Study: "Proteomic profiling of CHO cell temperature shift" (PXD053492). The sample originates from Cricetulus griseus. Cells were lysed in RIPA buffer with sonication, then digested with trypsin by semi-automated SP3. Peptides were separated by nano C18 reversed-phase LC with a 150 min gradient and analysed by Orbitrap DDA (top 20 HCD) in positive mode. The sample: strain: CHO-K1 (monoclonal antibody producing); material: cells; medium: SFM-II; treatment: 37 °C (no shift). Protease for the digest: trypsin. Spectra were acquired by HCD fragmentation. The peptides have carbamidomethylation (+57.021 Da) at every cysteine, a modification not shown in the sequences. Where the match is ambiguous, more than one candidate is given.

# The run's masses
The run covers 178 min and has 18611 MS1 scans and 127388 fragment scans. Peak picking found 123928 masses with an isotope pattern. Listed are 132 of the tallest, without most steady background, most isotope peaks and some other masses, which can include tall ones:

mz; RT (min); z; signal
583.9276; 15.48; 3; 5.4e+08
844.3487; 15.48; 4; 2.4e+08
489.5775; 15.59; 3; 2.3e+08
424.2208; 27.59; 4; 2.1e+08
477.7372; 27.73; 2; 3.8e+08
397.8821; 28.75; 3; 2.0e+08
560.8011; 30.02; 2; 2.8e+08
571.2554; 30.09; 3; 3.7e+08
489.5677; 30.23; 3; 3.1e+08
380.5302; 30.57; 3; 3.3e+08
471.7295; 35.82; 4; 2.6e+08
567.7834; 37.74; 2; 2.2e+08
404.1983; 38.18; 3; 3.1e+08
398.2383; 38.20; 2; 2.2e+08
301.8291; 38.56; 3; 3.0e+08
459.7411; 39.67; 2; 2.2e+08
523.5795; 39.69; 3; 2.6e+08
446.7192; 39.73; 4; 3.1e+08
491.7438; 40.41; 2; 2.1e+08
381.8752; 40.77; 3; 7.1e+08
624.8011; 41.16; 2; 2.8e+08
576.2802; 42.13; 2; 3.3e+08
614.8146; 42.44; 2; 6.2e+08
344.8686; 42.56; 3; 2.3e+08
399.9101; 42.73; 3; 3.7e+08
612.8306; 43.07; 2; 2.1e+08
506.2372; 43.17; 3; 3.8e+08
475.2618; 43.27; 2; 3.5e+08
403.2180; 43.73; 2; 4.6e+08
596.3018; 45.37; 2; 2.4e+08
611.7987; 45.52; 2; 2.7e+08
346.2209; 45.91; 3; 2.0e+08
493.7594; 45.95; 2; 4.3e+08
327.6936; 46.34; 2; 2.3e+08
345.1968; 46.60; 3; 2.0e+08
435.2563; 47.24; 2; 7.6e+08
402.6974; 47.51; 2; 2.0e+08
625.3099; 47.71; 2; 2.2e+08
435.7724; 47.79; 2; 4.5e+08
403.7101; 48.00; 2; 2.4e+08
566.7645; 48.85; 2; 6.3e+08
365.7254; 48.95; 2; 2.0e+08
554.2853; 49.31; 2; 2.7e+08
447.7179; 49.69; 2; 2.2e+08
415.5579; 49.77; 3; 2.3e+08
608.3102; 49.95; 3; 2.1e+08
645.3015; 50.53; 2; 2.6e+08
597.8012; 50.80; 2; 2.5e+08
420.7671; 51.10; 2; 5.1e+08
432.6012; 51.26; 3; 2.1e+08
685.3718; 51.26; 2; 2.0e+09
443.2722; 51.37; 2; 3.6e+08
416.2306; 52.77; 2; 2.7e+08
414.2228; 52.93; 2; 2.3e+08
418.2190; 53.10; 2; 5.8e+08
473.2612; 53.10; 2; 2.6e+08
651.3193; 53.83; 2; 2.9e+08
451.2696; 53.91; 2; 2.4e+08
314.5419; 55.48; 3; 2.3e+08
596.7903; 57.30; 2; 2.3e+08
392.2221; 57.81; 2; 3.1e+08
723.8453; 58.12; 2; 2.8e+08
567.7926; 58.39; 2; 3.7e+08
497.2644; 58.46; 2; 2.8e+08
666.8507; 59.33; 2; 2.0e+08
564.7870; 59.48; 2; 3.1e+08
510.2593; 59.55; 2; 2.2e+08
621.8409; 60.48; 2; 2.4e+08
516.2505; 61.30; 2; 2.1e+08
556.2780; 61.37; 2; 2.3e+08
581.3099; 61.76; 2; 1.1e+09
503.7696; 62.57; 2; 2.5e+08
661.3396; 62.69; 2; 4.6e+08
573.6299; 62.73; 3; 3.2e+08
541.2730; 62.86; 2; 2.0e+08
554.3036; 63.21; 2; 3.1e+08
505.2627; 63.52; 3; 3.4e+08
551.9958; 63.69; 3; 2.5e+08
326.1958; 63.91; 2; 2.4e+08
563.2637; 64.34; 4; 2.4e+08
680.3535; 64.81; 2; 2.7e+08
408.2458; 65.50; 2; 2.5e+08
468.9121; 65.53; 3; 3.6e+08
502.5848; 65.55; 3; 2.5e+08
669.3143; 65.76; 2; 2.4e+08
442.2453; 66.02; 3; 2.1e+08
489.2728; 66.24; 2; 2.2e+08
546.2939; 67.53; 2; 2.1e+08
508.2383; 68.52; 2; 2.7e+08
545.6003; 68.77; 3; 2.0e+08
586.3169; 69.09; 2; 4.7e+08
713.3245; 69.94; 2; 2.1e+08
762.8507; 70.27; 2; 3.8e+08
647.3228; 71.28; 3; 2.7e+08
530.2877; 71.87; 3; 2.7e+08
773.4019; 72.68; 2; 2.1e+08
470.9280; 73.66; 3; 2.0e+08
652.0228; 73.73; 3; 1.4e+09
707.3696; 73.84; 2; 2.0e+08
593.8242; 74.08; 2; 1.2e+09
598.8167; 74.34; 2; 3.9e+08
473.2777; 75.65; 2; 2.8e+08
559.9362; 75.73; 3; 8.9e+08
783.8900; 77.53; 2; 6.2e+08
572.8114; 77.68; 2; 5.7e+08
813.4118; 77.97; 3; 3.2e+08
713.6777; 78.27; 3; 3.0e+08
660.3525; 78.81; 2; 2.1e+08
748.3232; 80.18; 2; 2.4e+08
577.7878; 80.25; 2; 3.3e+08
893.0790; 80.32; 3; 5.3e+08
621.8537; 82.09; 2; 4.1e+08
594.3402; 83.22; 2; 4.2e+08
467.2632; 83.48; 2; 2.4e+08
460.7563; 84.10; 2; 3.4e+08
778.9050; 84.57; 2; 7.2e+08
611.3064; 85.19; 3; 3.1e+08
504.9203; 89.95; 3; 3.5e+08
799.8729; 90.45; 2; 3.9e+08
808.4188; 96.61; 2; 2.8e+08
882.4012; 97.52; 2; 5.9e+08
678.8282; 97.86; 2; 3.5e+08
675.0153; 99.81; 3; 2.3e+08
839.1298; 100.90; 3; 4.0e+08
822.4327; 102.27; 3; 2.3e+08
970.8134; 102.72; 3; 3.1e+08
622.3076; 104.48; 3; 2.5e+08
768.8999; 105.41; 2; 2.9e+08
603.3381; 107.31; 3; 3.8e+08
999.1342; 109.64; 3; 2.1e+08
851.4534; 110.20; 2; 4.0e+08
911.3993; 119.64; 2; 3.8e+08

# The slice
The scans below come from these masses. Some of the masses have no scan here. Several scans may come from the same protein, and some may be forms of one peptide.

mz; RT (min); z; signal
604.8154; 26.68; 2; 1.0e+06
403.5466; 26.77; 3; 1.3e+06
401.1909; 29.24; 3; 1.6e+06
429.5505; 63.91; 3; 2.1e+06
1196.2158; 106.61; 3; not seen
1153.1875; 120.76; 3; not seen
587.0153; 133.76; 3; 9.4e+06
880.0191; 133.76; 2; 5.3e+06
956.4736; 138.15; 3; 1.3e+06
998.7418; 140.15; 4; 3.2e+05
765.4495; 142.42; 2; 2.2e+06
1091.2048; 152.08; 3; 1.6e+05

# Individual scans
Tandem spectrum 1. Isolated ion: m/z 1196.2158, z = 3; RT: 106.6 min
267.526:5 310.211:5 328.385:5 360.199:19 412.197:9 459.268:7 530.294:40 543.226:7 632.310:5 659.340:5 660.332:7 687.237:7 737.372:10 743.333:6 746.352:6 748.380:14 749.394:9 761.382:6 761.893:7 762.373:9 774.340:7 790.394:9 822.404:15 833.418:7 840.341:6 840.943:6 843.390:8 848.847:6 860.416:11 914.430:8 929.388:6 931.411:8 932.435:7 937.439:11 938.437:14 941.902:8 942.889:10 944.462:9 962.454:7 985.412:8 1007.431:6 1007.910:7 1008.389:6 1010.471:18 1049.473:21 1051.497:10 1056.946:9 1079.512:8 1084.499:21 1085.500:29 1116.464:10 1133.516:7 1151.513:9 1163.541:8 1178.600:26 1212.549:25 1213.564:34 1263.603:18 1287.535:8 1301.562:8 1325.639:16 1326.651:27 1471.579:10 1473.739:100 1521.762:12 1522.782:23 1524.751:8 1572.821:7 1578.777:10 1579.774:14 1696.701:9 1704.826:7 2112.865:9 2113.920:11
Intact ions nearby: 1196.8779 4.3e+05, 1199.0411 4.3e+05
Explained peaks: 530.294 is y5 | 962.454 is y9 | 1049.473 is y10 +S | 1263.603 is y12 +TI | 632.310 is y12++ | 1473.739 is y14 +PI | 737.372 is y14++ | 1572.821 is y15 +V | 1010.471 is b9 | 1471.579 is b13 | 1696.701 is b15 +PQ | 848.847 is b15++ | 941.902 is b16++ +W | 1007.431 is b17++ +M | 2112.865 is b18 +V | 1056.946 is b18++ | 1212.549 is b21++ +PIT | 843.390 is y8-H2O | 840.341 is b15-NH3++ | 310.211 is internal VPI | 412.197 is internal PQW
Possible identities:
  KFCASGPYVGEDCPQWMVPITISTSEDPSQAK isolated at M+1 (90%)

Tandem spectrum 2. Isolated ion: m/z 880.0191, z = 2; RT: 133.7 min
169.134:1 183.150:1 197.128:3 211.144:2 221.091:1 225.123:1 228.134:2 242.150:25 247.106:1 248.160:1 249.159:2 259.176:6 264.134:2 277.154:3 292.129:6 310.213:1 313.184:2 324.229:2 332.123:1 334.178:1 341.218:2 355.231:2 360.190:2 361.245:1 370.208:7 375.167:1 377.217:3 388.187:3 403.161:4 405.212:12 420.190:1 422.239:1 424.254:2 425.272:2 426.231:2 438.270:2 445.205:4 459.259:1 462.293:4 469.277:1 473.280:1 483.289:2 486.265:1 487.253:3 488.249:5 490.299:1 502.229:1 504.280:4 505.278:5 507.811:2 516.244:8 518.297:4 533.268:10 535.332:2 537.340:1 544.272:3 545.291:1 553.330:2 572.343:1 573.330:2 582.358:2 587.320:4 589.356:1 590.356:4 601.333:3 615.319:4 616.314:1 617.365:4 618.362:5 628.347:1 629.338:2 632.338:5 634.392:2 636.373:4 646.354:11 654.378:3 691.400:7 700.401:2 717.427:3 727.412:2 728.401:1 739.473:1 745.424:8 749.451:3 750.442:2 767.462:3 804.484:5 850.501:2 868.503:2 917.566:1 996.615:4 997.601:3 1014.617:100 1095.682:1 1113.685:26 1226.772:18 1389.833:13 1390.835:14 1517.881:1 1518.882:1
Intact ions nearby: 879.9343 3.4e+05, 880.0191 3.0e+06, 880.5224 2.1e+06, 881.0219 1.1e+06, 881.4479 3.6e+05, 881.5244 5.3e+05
Explained peaks: 248.160 is y2 +TK | 361.245 is y3 +L | 462.293 is y4 +T | 590.356 is y5 +Q | 691.400 is y6 +T | 804.484 is y7 +L | 917.566 is y8 +I | 1014.617 is y9 +P | 507.811 is y9++ | 1113.685 is y10 +V | 1226.772 is y11 +L | 1389.833 is y12 +Y | 1517.881 is y13 +Q | 242.150 is b3 +GAL | 370.208 is b4 +Q | 533.268 is b5 +Y | 646.354 is b6 +L | 745.424 is b7 +V | 572.343 is y5-H2O | 573.330 is y5-NH3 | 996.615 is y9-H2O | 997.601 is y9-NH3 | 1095.682 is y10-H2O | 750.442 is y13-H2O++ | 516.244 is b5-NH3 | 628.347 is b6-H2O | 727.412 is b7-H2O | 728.401 is b7-NH3 | 505.278 is a5 | 618.362 is a6 | 717.427 is a7 | 169.134 is internal VP-CO | 183.150 is internal PI-CO | 197.128 is internal VP | 211.144 is internal PI | 249.159 is internal YL-CO | 264.134 is internal QY-CO | 277.154 is internal YL | 292.129 is internal QY | 310.213 is internal LVP | 313.184 is internal ALQ | 324.229 is internal PIL | 405.212 is internal LQY | 425.272 is internal PILT | 504.280 is internal QYLV | 518.297 is internal LQYL | 553.330 is internal PILTQ | 654.378 is internal PILTQT | 1390.835 is y12 isotope | 1518.882 is y13 isotope
Possible identities:
  GALQYLVPILTQTLTK (99%)

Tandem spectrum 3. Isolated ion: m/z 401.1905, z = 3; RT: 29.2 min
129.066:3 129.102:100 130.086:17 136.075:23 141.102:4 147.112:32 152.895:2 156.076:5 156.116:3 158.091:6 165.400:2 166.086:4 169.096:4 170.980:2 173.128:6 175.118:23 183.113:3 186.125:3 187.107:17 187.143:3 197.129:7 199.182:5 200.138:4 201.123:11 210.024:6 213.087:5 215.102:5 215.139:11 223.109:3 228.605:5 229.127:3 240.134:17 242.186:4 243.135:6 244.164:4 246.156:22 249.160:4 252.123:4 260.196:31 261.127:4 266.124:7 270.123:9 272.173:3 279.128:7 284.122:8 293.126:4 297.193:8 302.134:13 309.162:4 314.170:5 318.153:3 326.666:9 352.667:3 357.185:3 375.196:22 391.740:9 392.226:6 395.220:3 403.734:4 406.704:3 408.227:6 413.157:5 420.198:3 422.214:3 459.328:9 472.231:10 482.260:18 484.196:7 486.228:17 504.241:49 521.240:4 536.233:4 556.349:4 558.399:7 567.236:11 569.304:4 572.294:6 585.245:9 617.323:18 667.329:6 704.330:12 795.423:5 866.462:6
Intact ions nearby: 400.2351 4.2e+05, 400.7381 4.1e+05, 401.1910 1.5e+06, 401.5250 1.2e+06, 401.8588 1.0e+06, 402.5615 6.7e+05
Explained peaks: 175.118 is y1 +R | 246.156 is y2 +A | 375.196 is y3 +E | 504.241 is y4 +E | 617.323 is y5 +L | 309.162 is y5++ | 129.066 is b2 +AG | 266.124 is b3 +H | 413.157 is b4 +M[+15.9949] | 484.196 is b5 +A | 585.245 is b6 +T | 293.126 is b6++ | 158.091 is y1-NH3 | 229.127 is y2-NH3 | 357.185 is y3-H2O | 486.228 is y4-H2O | 420.198 is b5-CH4SO | 567.236 is b6-H2O | 284.122 is b6-H2O++
Possible identities:
  AGHM[+15.9949]ATLEEAR (99%)

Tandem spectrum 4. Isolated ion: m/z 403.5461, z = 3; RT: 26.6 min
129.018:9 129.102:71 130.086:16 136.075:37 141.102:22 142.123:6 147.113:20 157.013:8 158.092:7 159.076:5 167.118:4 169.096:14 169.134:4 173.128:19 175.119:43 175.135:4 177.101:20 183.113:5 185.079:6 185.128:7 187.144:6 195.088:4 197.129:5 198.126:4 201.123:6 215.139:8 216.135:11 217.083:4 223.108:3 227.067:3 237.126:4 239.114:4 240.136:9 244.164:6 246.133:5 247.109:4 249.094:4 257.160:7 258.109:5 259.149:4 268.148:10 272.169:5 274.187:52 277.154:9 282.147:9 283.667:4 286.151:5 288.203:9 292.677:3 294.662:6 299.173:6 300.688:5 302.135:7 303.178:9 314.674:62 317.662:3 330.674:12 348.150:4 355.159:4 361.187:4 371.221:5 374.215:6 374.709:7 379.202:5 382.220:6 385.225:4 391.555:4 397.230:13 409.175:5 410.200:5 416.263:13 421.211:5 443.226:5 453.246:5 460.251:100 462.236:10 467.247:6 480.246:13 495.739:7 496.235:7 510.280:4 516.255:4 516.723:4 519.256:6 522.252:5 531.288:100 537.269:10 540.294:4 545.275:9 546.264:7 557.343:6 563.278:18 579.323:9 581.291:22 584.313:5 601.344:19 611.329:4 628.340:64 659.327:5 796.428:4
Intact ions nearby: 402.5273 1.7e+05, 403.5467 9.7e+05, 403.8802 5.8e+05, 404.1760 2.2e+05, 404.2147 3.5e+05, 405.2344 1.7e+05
Explained peaks: 175.119 is y1 +R | 274.187 is y2 +V | 460.251 is y4 +GE | 531.288 is y5 +A | 628.340 is y6 +P | 314.674 is y6++ | 216.135 is b2 +SK | 379.202 is b3 +Y | 480.246 is b4 +T | 581.291 is b5 +T | 158.092 is y1-NH3 | 257.160 is y2-NH3 | 443.226 is y4-NH3 | 198.126 is b2-H2O | 361.187 is b3-H2O | 462.236 is b4-H2O | 563.278 is b5-H2O | 282.147 is b5-H2O++ | 330.674 is b6-H2O++ | 141.102 is internal PA-CO | 169.096 is internal PA | 258.109 is internal AGE | 355.159 is internal PAGE | 136.075 is Imm-Y
Possible identities:
  SKYTTPAGEVR (99%)

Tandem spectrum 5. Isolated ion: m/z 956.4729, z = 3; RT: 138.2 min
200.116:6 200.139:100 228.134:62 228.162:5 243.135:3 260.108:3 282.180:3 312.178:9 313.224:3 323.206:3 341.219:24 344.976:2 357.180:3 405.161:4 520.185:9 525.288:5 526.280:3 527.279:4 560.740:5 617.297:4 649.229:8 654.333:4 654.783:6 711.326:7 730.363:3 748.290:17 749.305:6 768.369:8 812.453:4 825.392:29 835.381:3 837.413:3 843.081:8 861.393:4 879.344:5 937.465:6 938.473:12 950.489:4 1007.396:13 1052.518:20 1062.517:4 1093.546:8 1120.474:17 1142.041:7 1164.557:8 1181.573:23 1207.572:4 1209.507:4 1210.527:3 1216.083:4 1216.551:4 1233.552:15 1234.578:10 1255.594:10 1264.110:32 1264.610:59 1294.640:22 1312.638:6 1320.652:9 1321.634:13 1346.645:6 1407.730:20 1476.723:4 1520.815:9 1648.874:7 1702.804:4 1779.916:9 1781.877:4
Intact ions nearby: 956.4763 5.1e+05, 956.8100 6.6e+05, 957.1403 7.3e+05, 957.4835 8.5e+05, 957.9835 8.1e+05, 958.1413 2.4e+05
Explained peaks: 312.178 is y2 +HR | 525.288 is y4 +NV | 654.333 is y5 +E | 768.369 is y6 +N | 825.392 is y7 +G | 938.473 is y8 +L | 1052.518 is y9 +N | 1181.573 is y10 +E | 1294.640 is y11 +L | 1407.730 is y12 +L | 1520.815 is y13 +L | 1648.874 is y14 +Q | 1779.916 is y15 +M | 1142.041 is y19++ | 1264.110 is y21++ +PF | 1320.652 is y22++ +L | 228.134 is b2 +NI | 341.219 is b3 +L | 1164.557 is y10-NH3 | 1255.594 is y21-NH3++ | 323.206 is b3-H2O | 200.139 is a2 | 313.224 is a3 | 950.489 is precursor-H2O+++ | 243.135 is internal LE | 260.108 is internal MQ | 405.161 is internal PFC | 520.185 is internal PFCD | 649.229 is internal PFCDE | 1264.610 is y21++ isotope
Possible identities:
  NILPFCDEVMQLLLENLGNENVHR (99%)

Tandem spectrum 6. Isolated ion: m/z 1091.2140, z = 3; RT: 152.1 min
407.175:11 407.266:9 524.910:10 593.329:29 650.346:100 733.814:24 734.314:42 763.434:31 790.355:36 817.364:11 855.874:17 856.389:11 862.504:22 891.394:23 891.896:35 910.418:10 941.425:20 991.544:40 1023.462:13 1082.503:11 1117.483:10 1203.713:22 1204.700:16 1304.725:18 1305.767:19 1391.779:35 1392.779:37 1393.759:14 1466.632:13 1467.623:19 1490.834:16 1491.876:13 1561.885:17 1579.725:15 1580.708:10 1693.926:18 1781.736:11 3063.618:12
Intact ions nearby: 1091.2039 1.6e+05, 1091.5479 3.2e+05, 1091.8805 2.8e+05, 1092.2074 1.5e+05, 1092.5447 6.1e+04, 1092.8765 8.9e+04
Explained peaks: 407.266 is y3 +FLK | 593.329 is y5 +GE | 650.346 is y6 +G | 763.434 is y7 +L | 862.504 is y8 +V | 991.544 is y9 +E | 1203.713 is y11 +LV | 1304.725 is y12 +T | 1391.779 is y13 +S | 1490.834 is y14 +V | 1561.885 is y15 +A | 407.175 is b3 +MFQ | 1023.462 is b11 | 1466.632 is b15 | 1579.725 is b16 +L | 1392.779 is y13 isotope | 1467.623 is b15 isotope
Possible identities:
  MFQSTAGSGGVQEDALMAVSTLVEVLGGEFLK (90%)

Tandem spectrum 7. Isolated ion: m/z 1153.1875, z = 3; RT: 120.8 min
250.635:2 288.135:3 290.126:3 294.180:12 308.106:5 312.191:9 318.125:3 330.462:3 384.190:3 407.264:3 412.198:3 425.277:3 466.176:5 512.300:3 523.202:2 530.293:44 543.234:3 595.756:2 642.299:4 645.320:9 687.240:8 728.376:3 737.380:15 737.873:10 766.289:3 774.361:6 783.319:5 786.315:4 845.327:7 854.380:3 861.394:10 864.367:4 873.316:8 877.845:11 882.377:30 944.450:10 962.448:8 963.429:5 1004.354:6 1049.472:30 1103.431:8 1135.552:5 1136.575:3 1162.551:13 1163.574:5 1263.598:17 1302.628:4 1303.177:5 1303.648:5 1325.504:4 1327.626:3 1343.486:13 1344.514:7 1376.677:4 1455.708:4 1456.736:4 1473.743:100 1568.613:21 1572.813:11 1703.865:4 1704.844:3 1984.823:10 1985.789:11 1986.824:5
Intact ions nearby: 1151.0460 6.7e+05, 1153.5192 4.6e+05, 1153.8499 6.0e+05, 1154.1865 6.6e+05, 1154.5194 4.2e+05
Explained peaks: 530.293 is y5 | 645.320 is y6 +D | 774.361 is y7 +E | 861.394 is y8 +S | 962.448 is y9 +T | 1049.472 is y10 +S | 1162.551 is y11 +I | 1263.598 is y12 +T | 1376.677 is y13 +I | 1473.743 is y14 +P | 737.380 is y14++ | 1572.813 is y15 +V | 1703.865 is y16 +M | 308.106 is b2 +FC | 466.176 is b4 +AS | 523.202 is b5 +G | 783.319 is b7 +PY | 882.377 is b8 +V | 1343.486 is b12 | 1568.613 is b14 +PQ | 1984.823 is b17 +WMV | 944.450 is y9-H2O | 1455.708 is y14-H2O | 1456.736 is y14-NH3 | 728.376 is y14-H2O++ | 864.367 is b8-H2O | 1325.504 is b12-H2O | 854.380 is a8 | 294.180 is internal PIT-H2O | 312.191 is internal PIT | 318.125 is internal WM | 384.190 is internal PSQA | 412.198 is internal PQW | 425.277 is internal PITI | 543.234 is internal PQWM
Possible identities:
  FCASGPYVGEDCPQWMVPITISTSEDPSQAK (99%)

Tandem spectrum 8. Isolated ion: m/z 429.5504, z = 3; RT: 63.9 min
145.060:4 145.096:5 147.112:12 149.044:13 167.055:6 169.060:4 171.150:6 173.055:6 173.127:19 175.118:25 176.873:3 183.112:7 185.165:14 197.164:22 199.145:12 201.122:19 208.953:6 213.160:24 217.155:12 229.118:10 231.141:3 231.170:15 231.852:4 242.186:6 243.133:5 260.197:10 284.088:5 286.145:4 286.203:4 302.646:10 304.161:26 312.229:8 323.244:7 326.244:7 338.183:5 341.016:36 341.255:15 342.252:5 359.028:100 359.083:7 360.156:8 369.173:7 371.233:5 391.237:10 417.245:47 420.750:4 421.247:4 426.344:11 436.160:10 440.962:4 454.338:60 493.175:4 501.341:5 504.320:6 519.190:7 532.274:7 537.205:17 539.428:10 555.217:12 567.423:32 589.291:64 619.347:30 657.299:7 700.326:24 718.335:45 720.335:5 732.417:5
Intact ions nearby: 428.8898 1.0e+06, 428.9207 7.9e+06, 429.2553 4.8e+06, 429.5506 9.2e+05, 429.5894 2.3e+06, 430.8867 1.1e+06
Explained peaks: 147.112 is y1 +K | 260.197 is y2 +L | 391.237 is y3 +M | 504.320 is y4 +I | 619.347 is y5 +D | 417.245 is y7++ +TL | 555.217 is b6 | 436.160 is b5-H2O | 537.205 is b6-H2O
Possible identities:
  HGDGSTLDIMLK (99%)
Probably co-isolated: KLVIIEGDLER/3 at m/z 428.92, with 175.118 is y1 | 242.186 is b2 | 304.161 is y2 | 341.255 is b3 | 454.338 is b4 | 532.274 is y4 | 567.423 is b5 | 589.291 is y5 | 718.335 is y6

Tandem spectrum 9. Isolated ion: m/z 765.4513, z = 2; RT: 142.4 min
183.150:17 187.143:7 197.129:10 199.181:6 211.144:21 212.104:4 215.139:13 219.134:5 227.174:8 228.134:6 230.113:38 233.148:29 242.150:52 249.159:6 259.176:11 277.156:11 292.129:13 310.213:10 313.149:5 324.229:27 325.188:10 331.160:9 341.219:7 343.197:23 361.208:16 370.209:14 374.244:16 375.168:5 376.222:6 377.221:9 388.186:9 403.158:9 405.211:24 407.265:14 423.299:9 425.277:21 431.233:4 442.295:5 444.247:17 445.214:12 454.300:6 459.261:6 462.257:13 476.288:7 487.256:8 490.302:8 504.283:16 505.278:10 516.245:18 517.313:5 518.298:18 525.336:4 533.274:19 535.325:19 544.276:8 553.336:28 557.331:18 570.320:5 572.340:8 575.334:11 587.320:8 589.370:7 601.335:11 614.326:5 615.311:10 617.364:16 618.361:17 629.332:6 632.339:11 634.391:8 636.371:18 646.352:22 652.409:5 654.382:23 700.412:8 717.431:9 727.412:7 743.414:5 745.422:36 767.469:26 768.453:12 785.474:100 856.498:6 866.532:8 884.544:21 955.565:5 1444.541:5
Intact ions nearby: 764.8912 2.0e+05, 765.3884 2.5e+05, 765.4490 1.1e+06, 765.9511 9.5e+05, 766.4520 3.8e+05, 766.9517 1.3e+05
Compared with scan 2, the neutral mass is about 229.14 Da lighter. Recurring here: that scan's b3, b4, b5, b6 and b7. Moved by the same mass: that scan's y6 to 462.257 (y4 here), y7 to 575.334 (y5 here), y9 to 785.474 (y7 here), y10 to 884.544 (y8 here).
Explained peaks: 233.148 is y2 +TL | 361.208 is y3 +Q | 462.257 is y4 +T | 575.334 is y5 +L | 785.474 is y7 +PI | 884.544 is y8 +V | 242.150 is b3 +GAL | 370.209 is b4 +Q | 533.274 is b5 +Y | 646.352 is b6 +L | 745.422 is b7 +V | 955.565 is b9 +PI | 215.139 is y2-H2O | 343.197 is y3-H2O | 444.247 is y4-H2O | 557.331 is y5-H2O | 767.469 is y7-H2O | 768.453 is y7-NH3 | 866.532 is y8-H2O | 516.245 is b5-NH3 | 629.332 is b6-NH3 | 727.412 is b7-H2O | 505.278 is a5 | 618.361 is a6 | 717.431 is a7 | 183.150 is internal PI-CO | 197.129 is internal VP | 199.181 is internal IL-CO | 211.144 is internal PI | 212.104 is internal TQ-H2O | 227.174 is internal IL | 230.113 is internal TQ | 249.159 is internal YL-CO | 277.156 is internal YL | 292.129 is internal QY | 310.213 is internal LVP | 313.149 is internal TQT-H2O | 324.229 is internal PIL | 331.160 is internal TQT | 376.222 is internal YLV | 405.211 is internal LQY | 423.299 is internal LVPI | 425.277 is internal PILT | 504.283 is internal QYLV | 518.298 is internal LQYL | 553.336 is internal PILTQ | 654.382 is internal PILTQT
Possible identities:
  GALQYLVPILTQTL (99%)

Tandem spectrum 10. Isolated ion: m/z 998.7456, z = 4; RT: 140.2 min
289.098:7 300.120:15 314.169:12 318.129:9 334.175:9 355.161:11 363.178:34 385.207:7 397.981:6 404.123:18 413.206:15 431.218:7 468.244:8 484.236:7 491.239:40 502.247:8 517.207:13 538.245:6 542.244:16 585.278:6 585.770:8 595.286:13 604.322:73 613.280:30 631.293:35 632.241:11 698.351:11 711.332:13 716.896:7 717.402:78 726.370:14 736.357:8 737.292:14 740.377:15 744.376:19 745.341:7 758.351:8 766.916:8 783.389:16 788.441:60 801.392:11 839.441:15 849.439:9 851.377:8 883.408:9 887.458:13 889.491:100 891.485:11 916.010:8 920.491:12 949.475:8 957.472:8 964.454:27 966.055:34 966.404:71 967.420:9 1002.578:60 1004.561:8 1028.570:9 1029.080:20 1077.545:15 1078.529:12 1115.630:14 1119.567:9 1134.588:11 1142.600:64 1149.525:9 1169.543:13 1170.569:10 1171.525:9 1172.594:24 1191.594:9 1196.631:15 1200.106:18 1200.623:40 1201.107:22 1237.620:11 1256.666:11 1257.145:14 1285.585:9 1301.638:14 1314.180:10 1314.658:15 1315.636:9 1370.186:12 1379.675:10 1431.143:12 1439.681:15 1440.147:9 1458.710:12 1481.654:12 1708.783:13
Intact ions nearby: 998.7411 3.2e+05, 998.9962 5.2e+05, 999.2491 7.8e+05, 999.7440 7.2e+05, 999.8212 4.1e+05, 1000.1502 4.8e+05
Explained peaks: 363.178 is y3 +GMR | 491.239 is y4 +Q | 604.322 is y5 +I | 717.402 is y6 +I | 788.441 is y7 +A | 889.491 is y8 +T | 1002.578 is y9 +L | 1142.600 is y20++ | 1200.106 is y21++ +D | 1256.666 is y22++ +I | 1314.180 is y23++ +D | 318.129 is b3 +EST | 431.218 is b4 +L | 631.293 is b6 +EA | 744.376 is b7 +I | 801.392 is b8 +G | 964.454 is b9 +Y | 1077.545 is b10 +I | 1708.783 is b15 | 1191.594 is y21-NH3++ | 300.120 is b3-H2O | 413.206 is b4-H2O | 542.244 is b5-H2O | 613.280 is b6-H2O | 726.370 is b7-H2O | 783.389 is b8-H2O | 289.098 is internal CQ | 314.169 is internal LEA | 334.175 is internal IGY | 355.161 is internal PEQ | 404.123 is internal CQD | 468.244 is internal PEQL | 517.207 is internal ICQD | 711.332 is internal PEQLQD
Possible identities:
  ESTLEAIGYICQDIDPEQLQDKSNEILTAIIQGMR (99%)

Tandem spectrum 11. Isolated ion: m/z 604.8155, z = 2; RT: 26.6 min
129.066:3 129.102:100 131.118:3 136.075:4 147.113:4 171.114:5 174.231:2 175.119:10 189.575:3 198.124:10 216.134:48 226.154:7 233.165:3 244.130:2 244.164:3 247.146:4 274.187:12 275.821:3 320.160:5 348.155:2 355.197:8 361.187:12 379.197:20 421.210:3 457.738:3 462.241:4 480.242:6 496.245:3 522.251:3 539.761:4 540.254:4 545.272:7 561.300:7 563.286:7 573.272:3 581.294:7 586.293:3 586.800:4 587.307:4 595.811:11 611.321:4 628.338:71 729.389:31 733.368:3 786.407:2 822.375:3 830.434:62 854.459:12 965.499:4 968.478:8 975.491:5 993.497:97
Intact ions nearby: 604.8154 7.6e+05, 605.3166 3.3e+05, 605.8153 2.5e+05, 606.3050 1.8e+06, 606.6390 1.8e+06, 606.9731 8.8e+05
Same neutral mass as scan 4, at another charge and at about the same time. The peaks in common include scan 4's b2, b3, b4, b5, y1, y2 and y6.
Explained peaks: 175.119 is y1 +R | 274.187 is y2 +V | 628.338 is y6 | 729.389 is y7 +T | 830.434 is y8 +T | 993.497 is y9 +Y | 561.300 is y10++ +K | 216.134 is b2 +SK | 379.197 is b3 +Y | 480.242 is b4 +T | 581.294 is b5 +T | 975.491 is y9-H2O | 198.124 is b2-H2O | 361.187 is b3-H2O | 563.286 is b5-H2O | 595.811 is precursor-H2O++ | 129.066 is internal AG | 136.075 is Imm-Y
Possible identities:
  SKYTTPAGEVR (99%)

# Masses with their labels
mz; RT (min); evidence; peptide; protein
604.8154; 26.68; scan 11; SKYTTPAGEVR; Importin subunit beta-1 (A0A061HXH9)
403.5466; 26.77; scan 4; SKYTTPAGEVR; Importin subunit beta-1 (A0A061HXH9)
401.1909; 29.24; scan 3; AGHM[+15.9949]ATLEEAR; Importin subunit beta-1 (A0A061HXH9)
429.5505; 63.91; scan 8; HGDGSTLDIMLK; Importin subunit beta-1 (A0A061HXH9)
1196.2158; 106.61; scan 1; KFCASGPYVGEDCPQWMVPITISTSEDPSQAK isolated at M+1; Importin subunit beta-1 (A0A061HXH9)
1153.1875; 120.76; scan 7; FCASGPYVGEDCPQWMVPITISTSEDPSQAK; Importin subunit beta-1 (A0A061HXH9)
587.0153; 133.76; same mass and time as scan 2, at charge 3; GALQYLVPILTQTLTK; Importin subunit beta-1 (A0A061HXH9)
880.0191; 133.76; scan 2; GALQYLVPILTQTLTK; Importin subunit beta-1 (A0A061HXH9)
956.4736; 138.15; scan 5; NILPFCDEVMQLLLENLGNENVHR; Importin subunit beta-1 (A0A061HXH9)
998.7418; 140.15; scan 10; ESTLEAIGYICQDIDPEQLQDKSNEILTAIIQGMR; Importin subunit beta-1 (A0A061HXH9)
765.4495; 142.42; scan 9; GALQYLVPILTQTL; Importin subunit beta-1 (A0A061HXH9)
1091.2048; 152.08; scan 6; MFQSTAGSGGVQEDALMAVSTLVEVLGGEFLK; Importin subunit beta-1 (A0A061HXH9)

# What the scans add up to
- Scans 1, 2, 3, 4, 5, 6, 7, 8, 9, 10 and 11: 10 peptides of Importin subunit beta-1 (H671_7g18578, A0A061HXH9). These scans cover residues 132-142, 438-469, 629-639, 667-678, 897-931, 1066-1081, 1363-1394 and 1433-1456 of its 1580 residues.